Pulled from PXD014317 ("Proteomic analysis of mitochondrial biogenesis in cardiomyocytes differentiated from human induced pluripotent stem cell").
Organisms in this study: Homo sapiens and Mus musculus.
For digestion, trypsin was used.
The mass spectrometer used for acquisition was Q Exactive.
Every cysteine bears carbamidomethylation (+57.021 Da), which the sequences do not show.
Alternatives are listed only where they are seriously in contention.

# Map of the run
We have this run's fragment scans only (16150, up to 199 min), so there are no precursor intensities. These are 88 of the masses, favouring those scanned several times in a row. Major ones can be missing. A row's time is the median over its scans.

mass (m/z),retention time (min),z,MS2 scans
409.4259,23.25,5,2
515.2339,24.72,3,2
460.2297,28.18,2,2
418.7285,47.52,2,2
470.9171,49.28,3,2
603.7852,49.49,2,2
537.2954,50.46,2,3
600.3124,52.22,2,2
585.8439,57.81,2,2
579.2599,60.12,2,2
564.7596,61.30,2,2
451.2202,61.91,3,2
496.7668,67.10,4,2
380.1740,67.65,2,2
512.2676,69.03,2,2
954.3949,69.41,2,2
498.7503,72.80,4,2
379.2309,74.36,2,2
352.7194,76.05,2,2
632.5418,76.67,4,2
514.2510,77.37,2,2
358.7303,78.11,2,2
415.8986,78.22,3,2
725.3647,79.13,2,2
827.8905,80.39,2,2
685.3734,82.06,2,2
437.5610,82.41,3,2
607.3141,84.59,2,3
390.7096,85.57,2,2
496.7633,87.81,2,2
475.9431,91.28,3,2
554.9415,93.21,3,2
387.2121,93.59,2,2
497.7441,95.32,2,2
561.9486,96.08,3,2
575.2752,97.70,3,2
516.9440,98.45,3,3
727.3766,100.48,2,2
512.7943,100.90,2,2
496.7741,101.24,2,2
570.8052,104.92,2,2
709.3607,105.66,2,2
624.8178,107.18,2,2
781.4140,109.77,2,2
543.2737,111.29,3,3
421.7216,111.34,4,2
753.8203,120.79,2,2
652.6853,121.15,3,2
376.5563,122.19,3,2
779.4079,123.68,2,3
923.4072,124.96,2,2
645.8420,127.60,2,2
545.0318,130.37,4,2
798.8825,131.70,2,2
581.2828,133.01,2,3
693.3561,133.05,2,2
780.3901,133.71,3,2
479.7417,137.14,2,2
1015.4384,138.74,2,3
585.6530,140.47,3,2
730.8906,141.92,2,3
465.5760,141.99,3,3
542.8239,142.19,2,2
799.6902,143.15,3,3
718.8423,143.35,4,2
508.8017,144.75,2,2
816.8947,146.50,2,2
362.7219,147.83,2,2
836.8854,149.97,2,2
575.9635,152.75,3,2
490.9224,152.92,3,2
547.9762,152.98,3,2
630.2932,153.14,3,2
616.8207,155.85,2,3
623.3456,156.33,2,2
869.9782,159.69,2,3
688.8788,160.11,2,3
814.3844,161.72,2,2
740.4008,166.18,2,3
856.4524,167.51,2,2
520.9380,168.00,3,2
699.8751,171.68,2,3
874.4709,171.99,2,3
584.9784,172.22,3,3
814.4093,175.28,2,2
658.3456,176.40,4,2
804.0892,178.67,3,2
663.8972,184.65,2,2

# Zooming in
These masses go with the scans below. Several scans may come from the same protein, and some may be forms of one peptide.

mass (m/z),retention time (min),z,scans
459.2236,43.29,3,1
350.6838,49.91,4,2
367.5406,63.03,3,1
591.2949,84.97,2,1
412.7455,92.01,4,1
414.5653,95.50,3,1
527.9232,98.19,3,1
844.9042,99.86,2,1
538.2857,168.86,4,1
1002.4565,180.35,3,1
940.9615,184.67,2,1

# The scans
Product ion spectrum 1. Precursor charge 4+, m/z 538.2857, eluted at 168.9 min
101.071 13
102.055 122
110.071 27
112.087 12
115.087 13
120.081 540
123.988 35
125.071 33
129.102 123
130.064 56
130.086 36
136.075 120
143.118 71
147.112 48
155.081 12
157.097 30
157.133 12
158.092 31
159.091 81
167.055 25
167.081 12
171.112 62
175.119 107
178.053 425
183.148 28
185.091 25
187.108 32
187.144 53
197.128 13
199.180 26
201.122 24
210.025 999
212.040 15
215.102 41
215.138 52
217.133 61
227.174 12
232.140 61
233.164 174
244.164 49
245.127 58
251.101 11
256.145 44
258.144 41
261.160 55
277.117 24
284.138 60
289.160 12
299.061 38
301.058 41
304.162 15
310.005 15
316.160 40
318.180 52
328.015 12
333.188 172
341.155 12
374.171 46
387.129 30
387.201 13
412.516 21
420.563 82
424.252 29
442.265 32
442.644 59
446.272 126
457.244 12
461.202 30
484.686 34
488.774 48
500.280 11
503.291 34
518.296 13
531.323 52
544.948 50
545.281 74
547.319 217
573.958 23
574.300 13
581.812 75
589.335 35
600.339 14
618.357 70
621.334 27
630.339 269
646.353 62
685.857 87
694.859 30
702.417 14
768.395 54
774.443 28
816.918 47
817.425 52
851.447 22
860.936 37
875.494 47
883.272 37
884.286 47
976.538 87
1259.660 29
Labelled peaks: 175.12: y1 | 304.16: y2 | 531.32: y4 | 646.35: y5 | 774.44: y6 | 875.49: y7 | 976.54: y8 | 488.77: y8++ | 581.81: y9++ | 1259.66: y10 | 630.34: y10++ | 420.56: y10+++ | 694.86: y11++ | 768.40: y12++ | 816.92: y13++ | 544.95: y13+++ | 573.96: y14+++ | 261.16: b2 | 318.18: b3 | 518.30: b5 | 158.09: y1-NH3 | 621.33: y10-H2O++ | 685.86: y11-H2O++ | 500.28: b5-H2O | 233.16: a2 | 258.14: internal GLS | 374.17: internal PFE | 461.20: internal SPFE | 102.06: immonium E | 112.09: immonium R-NH3 | 120.08: immonium F | 159.09: immonium W | 545.28: y13+++ isotope | 817.43: y13++ isotope
Rank 1: LFGLSPFEPWTTKDKVER [99%]

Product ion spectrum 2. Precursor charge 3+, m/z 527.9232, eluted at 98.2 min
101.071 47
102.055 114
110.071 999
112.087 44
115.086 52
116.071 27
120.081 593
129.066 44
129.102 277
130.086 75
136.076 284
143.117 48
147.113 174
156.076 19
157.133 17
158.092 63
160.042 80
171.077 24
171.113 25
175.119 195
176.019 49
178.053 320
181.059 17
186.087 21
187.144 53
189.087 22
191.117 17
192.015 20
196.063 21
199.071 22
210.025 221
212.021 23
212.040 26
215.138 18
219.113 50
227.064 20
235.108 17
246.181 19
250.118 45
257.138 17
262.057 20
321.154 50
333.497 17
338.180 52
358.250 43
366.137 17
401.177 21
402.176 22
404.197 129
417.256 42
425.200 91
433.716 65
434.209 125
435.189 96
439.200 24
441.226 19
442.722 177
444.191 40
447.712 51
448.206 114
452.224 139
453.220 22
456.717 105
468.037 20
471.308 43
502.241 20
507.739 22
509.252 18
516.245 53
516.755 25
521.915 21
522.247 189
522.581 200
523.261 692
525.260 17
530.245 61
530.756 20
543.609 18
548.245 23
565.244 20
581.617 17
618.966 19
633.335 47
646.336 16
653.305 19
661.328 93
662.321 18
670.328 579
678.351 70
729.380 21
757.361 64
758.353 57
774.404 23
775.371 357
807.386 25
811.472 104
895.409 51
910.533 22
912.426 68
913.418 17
Labelled peaks: 175.12: y1 | 338.18: y2 | 452.22: y3 | 523.26: y4 | 670.33: y5 | 807.39: y6 | 404.20: y6++ | 401.18: b3 | 548.25: b4 | 661.33: b5 | 775.37: b6 | 912.43: b7 | 456.72: b7++ | 158.09: y1-NH3 | 321.15: y2-NH3 | 653.31: y5-NH3 | 509.25: y8-NH3++ | 227.06: b2-H2O | 757.36: b6-H2O | 895.41: b7-NH3 | 447.71: b7-H2O++ | 448.21: b7-NH3++ | 102.06: a1 | 633.34: a5 | 521.92: parent-H2O+++ | 522.25: parent-NH3+++ | 186.09: internal AN | 191.12: internal FA-CO | 219.11: internal FA | 110.07: immonium H | 112.09: immonium R-NH3 | 120.08: immonium F | 136.08: immonium Y | 522.58: parent-NH3+++ isotope
Rank 1: EDRFLNHFANYR [99%]

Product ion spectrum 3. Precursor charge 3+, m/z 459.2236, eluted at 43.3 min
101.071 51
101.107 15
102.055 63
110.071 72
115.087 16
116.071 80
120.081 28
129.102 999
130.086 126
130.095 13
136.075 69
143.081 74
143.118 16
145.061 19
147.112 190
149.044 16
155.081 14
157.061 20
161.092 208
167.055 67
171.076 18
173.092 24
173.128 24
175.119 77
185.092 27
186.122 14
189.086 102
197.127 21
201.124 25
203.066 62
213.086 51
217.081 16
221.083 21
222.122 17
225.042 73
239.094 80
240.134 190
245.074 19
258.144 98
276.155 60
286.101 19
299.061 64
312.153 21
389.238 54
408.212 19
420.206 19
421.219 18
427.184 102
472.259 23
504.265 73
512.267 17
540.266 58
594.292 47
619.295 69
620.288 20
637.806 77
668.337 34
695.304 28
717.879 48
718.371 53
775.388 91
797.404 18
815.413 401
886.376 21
Labelled peaks: 147.11: y1 | 276.16: y2 | 389.24: y3 | 504.27: y4 | 619.30: y5 | 815.41: y7 | 408.21: y7++ | 472.26: y8++ | 594.29: y10++ | 637.81: y11++ | 189.09: b2 | 129.10: y1-H2O | 130.09: y1-NH3 | 258.14: y2-H2O | 797.40: y7-H2O | 171.08: b2-H2O | 286.10: b3-H2O | 161.09: a2 | 312.15: internal PVD | 427.18: internal PVDD | 540.27: internal PVDDI | 101.11: immonium K | 102.06: immonium E
Rank 1: TSDEKPVDDIEK [99%]

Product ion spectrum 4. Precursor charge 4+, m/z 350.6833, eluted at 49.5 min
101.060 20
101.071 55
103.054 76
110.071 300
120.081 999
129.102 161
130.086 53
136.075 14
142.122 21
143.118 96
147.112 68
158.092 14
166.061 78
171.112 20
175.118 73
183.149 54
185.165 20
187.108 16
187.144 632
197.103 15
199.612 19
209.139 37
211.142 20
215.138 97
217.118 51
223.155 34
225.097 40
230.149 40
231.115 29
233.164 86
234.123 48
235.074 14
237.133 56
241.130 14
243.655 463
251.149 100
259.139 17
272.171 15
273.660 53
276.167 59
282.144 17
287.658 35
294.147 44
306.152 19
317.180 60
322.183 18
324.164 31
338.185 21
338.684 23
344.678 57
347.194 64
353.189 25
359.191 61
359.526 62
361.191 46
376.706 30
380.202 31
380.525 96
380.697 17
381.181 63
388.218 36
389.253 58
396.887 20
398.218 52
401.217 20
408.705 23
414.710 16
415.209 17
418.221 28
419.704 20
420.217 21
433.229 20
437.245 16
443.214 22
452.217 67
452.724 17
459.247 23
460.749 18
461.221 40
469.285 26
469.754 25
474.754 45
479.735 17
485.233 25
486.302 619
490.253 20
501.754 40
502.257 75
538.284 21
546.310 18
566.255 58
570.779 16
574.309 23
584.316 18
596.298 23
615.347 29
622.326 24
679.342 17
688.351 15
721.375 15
Labelled peaks: 147.11: y1 | 294.15: y2 | 381.18: y3 | 452.22: y4 | 566.26: y5 | 679.34: y6 | 408.71: y7++ | 501.75: y9++ | 380.53: y10+++ | 418.22: y11+++ | 398.22: b3 | 199.61: b3++ | 584.32: b5 | 721.38: b6 | 361.19: b6++ | 241.13: b6+++ | 474.75: b8++ | 129.10: y1-H2O | 130.09: y1-NH3 | 230.15: y2-CH4SO | 317.18: y3-CH4SO | 388.22: y4-CH4SO | 502.26: y5-CH4SO | 615.35: y6-CH4SO | 376.71: y7-CH4SO++ | 443.21: y8-H2O++ | 469.75: y9-CH4SO++ | 233.16: a2 | 306.15: internal HVS-H2O | 324.16: internal HVS | 461.22: internal HVSH | 110.07: immonium H | 120.08: immonium F
Rank 1: FIHVSHLNASM(ox)K [99%]

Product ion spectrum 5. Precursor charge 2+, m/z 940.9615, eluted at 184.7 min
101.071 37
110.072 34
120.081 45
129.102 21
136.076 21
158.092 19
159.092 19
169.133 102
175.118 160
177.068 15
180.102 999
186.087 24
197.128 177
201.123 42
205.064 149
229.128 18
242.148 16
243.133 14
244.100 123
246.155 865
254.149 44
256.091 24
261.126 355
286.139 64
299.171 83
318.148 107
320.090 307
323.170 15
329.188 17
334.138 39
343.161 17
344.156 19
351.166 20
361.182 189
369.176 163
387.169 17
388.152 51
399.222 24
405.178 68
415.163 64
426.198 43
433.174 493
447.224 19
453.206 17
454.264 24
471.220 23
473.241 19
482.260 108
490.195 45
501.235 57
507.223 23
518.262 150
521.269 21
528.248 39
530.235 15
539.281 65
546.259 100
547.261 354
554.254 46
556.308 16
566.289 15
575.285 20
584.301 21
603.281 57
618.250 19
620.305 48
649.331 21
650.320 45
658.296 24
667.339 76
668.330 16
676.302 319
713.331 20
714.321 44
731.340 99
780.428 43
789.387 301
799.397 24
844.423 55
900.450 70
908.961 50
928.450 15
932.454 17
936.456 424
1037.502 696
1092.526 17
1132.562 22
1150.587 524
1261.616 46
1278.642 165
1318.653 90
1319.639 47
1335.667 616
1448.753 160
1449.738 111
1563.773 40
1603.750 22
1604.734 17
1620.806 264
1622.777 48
Labelled peaks: 175.12: y1 | 246.16: y2 | 361.18: y3 | 547.26: y4 | 676.30: y5 | 789.39: y6 | 936.46: y7 | 1037.50: y8 | 1150.59: y9 | 1278.64: y10 | 1335.67: y11 | 668.33: y11++ | 1448.75: y12 | 1563.77: y13 | 1620.81: y14 | 261.13: b2 | 318.15: b3 | 433.17: b4 | 546.26: b5 | 603.28: b6 | 731.34: b7 | 844.42: b8 | 158.09: y1-NH3 | 229.13: y2-NH3 | 344.16: y3-NH3 | 530.24: y4-NH3 | 658.30: y5-H2O | 1261.62: y10-NH3 | 197.13: b2-CH4SO | 254.15: b3-CH4SO | 369.18: b4-CH4SO | 415.16: b4-H2O | 482.26: b5-CH4SO | 528.25: b5-H2O | 539.28: b6-CH4SO | 667.34: b7-CH4SO | 713.33: b7-H2O | 780.43: b8-CH4SO | 928.45: b9-NH3 | 405.18: a4 | 518.26: a5 | 575.29: a6 | 908.96: parent-CH4SO++ | 932.45: parent-NH3++ | 177.07: internal M(ox)G-CO | 186.09: internal GQ | 205.06: internal M(ox)G | 242.15: internal QL | 243.13: internal LE | 286.14: internal GDL | 299.17: internal LGQ | 320.09: internal M(ox)GD | 343.16: internal GDLG | 101.07: immonium Q | 120.08: immonium F | 159.09: immonium W
Rank 1: LM(ox)GDLGQLTFLEWDAR [99%]

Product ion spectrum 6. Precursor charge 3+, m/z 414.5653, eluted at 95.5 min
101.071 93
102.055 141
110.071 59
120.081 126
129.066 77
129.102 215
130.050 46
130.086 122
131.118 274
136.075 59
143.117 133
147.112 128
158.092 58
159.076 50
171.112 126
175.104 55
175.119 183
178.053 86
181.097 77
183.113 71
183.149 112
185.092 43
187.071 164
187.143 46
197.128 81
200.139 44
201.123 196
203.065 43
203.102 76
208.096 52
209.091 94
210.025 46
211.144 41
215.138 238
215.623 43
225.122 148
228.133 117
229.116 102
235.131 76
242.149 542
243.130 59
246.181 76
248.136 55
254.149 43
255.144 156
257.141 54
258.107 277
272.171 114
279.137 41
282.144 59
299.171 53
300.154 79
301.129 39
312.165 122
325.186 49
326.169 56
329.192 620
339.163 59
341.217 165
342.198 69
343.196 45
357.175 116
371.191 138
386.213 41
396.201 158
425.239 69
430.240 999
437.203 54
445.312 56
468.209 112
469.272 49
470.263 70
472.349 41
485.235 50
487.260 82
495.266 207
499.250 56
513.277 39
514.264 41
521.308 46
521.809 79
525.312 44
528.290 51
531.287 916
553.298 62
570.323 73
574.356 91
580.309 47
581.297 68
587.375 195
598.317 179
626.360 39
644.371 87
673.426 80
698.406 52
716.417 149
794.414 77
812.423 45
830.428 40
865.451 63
Labelled peaks: 175.12: y1 | 272.17: y2 | 329.19: y3 | 430.24: y4 | 215.62: y4++ | 531.29: y5 | 644.37: y6 | 830.43: y8 | 242.15: b2 | 341.22: b3 | 469.27: b5 | 598.32: b6 | 158.09: y1-NH3 | 255.14: y2-NH3 | 312.17: y3-NH3 | 513.28: y5-H2O | 514.26: y5-NH3 | 257.14: y5-H2O++ | 626.36: y6-H2O | 812.42: y8-H2O | 225.12: b2-NH3 | 580.31: b6-H2O | 581.30: b6-NH3 | 570.32: a6 | 129.07: internal AG | 143.12: internal VA-CO | 159.08: internal TG | 171.11: internal VA | 185.09: internal TT-H2O | 187.07: internal GE | 187.14: internal IT-CO | 197.13: internal IT-H2O | 200.14: internal QV-CO | 203.10: internal TT | 215.14: internal IT | 228.13: internal QV | 258.11: internal AGE | 282.14: internal GEI-H2O | 299.17: internal QVA | 300.15: internal GEI | 357.18: internal VAGE | 371.19: internal AGEI | 101.07: immonium Q | 102.06: immonium E
Rank 1: LQVAGEITTGPR [99%]

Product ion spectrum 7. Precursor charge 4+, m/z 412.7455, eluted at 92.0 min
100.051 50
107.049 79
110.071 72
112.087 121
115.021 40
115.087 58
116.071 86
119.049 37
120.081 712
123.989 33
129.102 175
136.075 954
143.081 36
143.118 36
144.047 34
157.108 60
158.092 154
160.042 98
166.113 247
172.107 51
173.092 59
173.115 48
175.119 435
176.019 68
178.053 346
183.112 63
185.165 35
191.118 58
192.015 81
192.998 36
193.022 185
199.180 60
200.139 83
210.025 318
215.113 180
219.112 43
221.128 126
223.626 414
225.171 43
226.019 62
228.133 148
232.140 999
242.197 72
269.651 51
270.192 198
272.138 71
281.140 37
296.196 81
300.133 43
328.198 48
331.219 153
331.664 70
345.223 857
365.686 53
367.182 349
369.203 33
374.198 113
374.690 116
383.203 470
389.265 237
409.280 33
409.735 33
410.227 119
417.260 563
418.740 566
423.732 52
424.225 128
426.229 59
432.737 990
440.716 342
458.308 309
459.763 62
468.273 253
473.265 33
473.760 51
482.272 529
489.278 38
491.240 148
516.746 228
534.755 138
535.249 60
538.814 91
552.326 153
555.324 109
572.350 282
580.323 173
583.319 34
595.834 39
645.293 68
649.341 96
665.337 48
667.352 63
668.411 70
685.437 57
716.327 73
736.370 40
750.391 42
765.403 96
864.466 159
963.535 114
Labelled peaks: 175.12: y1 | 232.14: y2 | 345.22: y3 | 173.12: y3++ | 458.31: y4 | 572.35: y5 | 685.44: y6 | 200.14: b2 | 765.40: b7 | 383.20: b7++ | 864.47: b8 | 432.74: b8++ | 963.54: b9 | 482.27: b9++ | 538.81: b10++ | 595.83: b11++ | 157.11: y1-H2O | 158.09: y1-NH3 | 215.11: y2-NH3 | 328.20: y3-NH3 | 555.32: y5-NH3 | 668.41: y6-NH3 | 183.11: b2-NH3 | 374.20: b7-H2O++ | 374.69: b7-NH3++ | 423.73: b8-H2O++ | 424.23: b8-NH3++ | 473.27: b9-H2O++ | 473.76: b9-NH3++ | 228.13: internal VQ | 110.07: immonium H | 112.09: immonium R-NH3
Rank 1: KAVQHSNVVINLIGR [99%]

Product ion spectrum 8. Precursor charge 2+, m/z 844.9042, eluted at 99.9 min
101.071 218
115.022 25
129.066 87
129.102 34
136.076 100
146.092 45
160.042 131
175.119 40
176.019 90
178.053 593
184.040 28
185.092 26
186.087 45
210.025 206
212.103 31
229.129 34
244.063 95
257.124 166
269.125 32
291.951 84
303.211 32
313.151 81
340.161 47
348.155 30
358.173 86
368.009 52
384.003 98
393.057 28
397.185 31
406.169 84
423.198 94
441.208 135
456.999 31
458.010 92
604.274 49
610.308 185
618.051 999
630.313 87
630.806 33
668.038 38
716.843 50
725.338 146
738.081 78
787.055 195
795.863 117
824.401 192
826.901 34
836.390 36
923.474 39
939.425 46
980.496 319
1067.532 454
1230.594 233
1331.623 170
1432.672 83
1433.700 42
Labelled peaks: 303.21: y2 | 610.31: y4 | 725.34: y5 | 824.40: y6 | 923.47: y7 | 980.50: y8 | 1067.53: y9 | 1230.59: y10 | 1331.62: y11 | 1432.67: y12 | 716.84: y12++ | 129.07: b2 | 257.12: b3 | 358.17: b4 | 129.10: y1-H2O | 340.16: b4-H2O | 441.21: b5-H2O | 604.27: b6-H2O | 101.07: a2 | 229.13: a3 | 836.39: parent-NH3++ | 186.09: internal GQ | 136.08: immonium Y
Rank 1: AGQTTYSGVVDCFRK [99%]

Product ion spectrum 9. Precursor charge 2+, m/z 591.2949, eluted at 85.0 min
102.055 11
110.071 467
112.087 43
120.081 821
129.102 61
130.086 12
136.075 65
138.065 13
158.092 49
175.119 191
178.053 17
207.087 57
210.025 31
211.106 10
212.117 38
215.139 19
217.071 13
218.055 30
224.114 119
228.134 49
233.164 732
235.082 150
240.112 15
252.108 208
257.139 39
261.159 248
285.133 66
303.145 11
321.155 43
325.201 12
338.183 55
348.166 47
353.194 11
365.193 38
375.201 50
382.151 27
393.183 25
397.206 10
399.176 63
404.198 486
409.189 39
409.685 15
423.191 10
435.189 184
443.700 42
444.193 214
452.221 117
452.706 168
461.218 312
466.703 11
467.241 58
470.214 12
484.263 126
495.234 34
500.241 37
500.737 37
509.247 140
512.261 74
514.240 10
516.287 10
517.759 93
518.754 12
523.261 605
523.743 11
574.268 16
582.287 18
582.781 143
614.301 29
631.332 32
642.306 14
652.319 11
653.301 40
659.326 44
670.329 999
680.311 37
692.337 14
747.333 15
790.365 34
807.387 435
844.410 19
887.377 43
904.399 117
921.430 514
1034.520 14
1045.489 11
Relative to scan 2, this peptide measures about 400.17 Da lighter. Recurring here: scan 2's y1, y2, y3, y4, y5, y6 and y6++. Moved by the same mass: scan 2's b5 to 261.16 (b2 here), b6 to 375.20 (b3 here), b7 to 512.26 (b4 here).
Labelled peaks: 175.12: y1 | 338.18: y2 | 452.22: y3 | 523.26: y4 | 670.33: y5 | 807.39: y6 | 404.20: y6++ | 921.43: y7 | 461.22: y7++ | 1034.52: y8 | 517.76: y8++ | 261.16: b2 | 375.20: b3 | 512.26: b4 | 659.33: b5 | 844.41: b7 | 158.09: y1-NH3 | 321.16: y2-NH3 | 653.30: y5-NH3 | 790.37: y6-NH3 | 904.40: y7-NH3 | 452.71: y7-NH3++ | 509.25: y8-NH3++ | 495.23: b4-NH3 | 642.31: b5-NH3 | 233.16: a2 | 484.26: a4 | 631.33: a5 | 582.29: parent-H2O++ | 582.78: parent-NH3++ | 224.11: internal NH-CO | 228.13: internal LN | 252.11: internal NH | 257.14: internal HF-CO | 285.13: internal HF | 365.19: internal LNH | 399.18: internal NHF | 470.21: internal NHFA | 110.07: immonium H | 112.09: immonium R-NH3 | 120.08: immonium F | 136.08: immonium Y
Rank 1: FLNHFANYR [99%]

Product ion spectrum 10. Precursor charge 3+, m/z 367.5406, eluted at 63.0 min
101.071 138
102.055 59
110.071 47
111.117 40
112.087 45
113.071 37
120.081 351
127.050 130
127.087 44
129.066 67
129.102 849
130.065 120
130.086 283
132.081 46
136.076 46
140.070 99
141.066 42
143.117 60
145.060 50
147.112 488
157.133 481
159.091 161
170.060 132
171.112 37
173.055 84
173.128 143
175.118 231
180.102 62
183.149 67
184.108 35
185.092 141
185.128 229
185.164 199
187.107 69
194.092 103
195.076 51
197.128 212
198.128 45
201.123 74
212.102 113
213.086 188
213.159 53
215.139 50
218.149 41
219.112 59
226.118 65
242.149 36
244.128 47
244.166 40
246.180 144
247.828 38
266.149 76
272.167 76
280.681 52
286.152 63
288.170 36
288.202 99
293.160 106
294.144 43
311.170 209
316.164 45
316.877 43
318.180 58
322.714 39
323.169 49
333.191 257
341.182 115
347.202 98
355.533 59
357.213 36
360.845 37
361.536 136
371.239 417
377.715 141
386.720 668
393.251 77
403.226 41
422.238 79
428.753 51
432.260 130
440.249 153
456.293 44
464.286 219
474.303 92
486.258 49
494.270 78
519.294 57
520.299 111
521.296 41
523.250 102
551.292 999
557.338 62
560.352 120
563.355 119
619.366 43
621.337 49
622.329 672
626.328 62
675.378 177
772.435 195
Labelled peaks: 147.11: y1 | 333.19: y2 | 432.26: y3 | 560.35: y4 | 280.68: y4++ | 675.38: y5 | 772.44: y6 | 386.72: y6++ | 129.10: y1-H2O | 130.09: y1-NH3 | 316.16: y2-NH3 | 272.17: y4-NH3++ | 377.72: y6-H2O++ | 212.10: b2-H2O | 213.09: b2-NH3 | 311.17: b3-H2O | 523.25: b5-H2O | 101.07: a1 | 361.54: parent-H2O+++ | 341.18: internal PDK | 440.25: internal VPDK | 626.33: internal PDKVW | 159.09: immonium W
Rank 1: QTVPDKVWK [99%]
Apparently also in the isolation window: LAGFTAR, 2+, precursor 368.21. Ions: 175.12: y1 | 185.13: b2 | 242.15: b3 | 347.20: y3 | 494.27: y4 | 551.29: y5 | 622.33: y6

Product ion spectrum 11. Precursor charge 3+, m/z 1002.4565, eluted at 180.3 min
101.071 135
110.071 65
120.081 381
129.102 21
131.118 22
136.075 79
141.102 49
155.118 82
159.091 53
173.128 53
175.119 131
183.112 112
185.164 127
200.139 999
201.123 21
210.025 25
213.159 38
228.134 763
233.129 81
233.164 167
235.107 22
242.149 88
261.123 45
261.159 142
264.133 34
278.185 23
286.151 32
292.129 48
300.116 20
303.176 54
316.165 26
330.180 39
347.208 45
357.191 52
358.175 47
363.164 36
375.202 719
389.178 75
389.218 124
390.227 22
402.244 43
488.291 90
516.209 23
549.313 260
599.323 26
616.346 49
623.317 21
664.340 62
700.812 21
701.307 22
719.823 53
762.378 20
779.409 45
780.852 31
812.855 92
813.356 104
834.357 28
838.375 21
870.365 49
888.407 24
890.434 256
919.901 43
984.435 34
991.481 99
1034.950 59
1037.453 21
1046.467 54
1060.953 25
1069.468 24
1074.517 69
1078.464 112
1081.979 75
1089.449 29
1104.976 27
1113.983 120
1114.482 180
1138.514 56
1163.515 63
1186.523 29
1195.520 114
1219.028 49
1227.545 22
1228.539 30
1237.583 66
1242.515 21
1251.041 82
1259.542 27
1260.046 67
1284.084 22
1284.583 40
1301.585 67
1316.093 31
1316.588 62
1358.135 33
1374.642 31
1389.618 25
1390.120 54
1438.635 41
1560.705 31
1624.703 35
Labelled peaks: 175.12: y1 | 303.18: y2 | 402.24: y3 | 549.31: y4 | 664.34: y5 | 890.43: y7 | 991.48: y8 | 1138.51: y9 | 1301.59: y10 | 1438.64: y11 | 719.82: y11++ | 1624.70: y13 | 812.86: y13++ | 870.37: y14++ | 919.90: y15++ | 984.44: y16++ | 1034.95: y17++ | 1078.46: y18++ | 1113.98: y19++ | 1195.52: y20++ | 1259.54: y21++ | 1316.09: y22++ | 1389.62: y23++ | 228.13: b2 | 375.20: b3 | 488.29: b4 | 616.35: b5 | 779.41: b6 | 286.15: y2-NH3 | 1074.52: y9-CH4SO | 1237.58: y10-CH4SO | 1374.64: y11-CH4SO | 1560.71: y13-CH4SO | 780.85: y13-CH4SO++ | 838.38: y14-CH4SO++ | 1046.47: y18-CH4SO++ | 1069.47: y18-H2O++ | 1081.98: y19-CH4SO++ | 1104.98: y19-H2O++ | 1163.52: y20-CH4SO++ | 1227.55: y21-CH4SO++ | 1251.04: y21-NH3++ | 1284.08: y22-CH4SO++ | 357.19: b3-H2O | 358.18: b3-NH3 | 599.32: b5-NH3 | 762.38: b6-NH3 | 200.14: a2 | 347.21: a3 | 233.16: internal IF-CO | 235.11: internal YA | 242.15: internal LQ | 261.16: internal IF | 264.13: internal QY-CO | 292.13: internal QY | 363.16: internal QYA | 389.22: internal FLQ | 101.07: immonium Q | 110.07: immonium H | 120.08: immonium F | 136.08: immonium Y | 813.36: y13++ isotope | 1114.48: y19++ isotope | 1260.05: y21++ isotope | 1284.58: y22-CH4SO++ isotope | 1316.59: y22++ isotope | 1390.12: y23++ isotope
Rank 1: NIFLQYASTEVDGEHYM(ox)TPEDFVQR [99%]

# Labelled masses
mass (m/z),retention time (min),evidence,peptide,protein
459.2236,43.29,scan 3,TSDEKPVDDIEK,Mrpl1
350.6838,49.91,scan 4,FIHVSHLNASM(ox)K,Ndufa9
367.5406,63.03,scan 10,QTVPDKVWK,Cdh13
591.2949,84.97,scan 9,FLNHFANYR,Ndufa9
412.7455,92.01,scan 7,KAVQHSNVVINLIGR,Ndufa9
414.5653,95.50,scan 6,LQVAGEITTGPR,Slc25a12 (or a close relative)
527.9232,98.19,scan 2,EDRFLNHFANYR,Ndufa9
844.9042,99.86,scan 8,AGQTTYSGVVDCFRK,Slc25a12
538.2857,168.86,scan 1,LFGLSPFEPWTTKDKVER,Ndufa9
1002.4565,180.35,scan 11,NIFLQYASTEVDGEHYM(ox)TPEDFVQR,Slc25a12
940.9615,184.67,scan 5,LM(ox)GDLGQLTFLEWDAR,Ndufa9

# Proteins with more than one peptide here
- Scans 1, 2, 4, 5, 7 and 9: 6 peptides of NADH dehydrogenase [ubiquinone] 1 alpha subcomplex subunit 9, mitochondrial (Ndufa9, Q9DC69). These scans cover residues 96-111, 118-132, 164-175, 210-221 and 304-321 of its 377 residues.
- Scans 6, 8 and 11: 3 peptides of Electrogenic aspartate/glutamate antiporter SLC25A12, mitochondrial (Slc25a12, Q8BH59). These scans cover residues 18-42, 454-465 and 552-566 of its 677 residues. 1 of the peptides could also come from a close relative.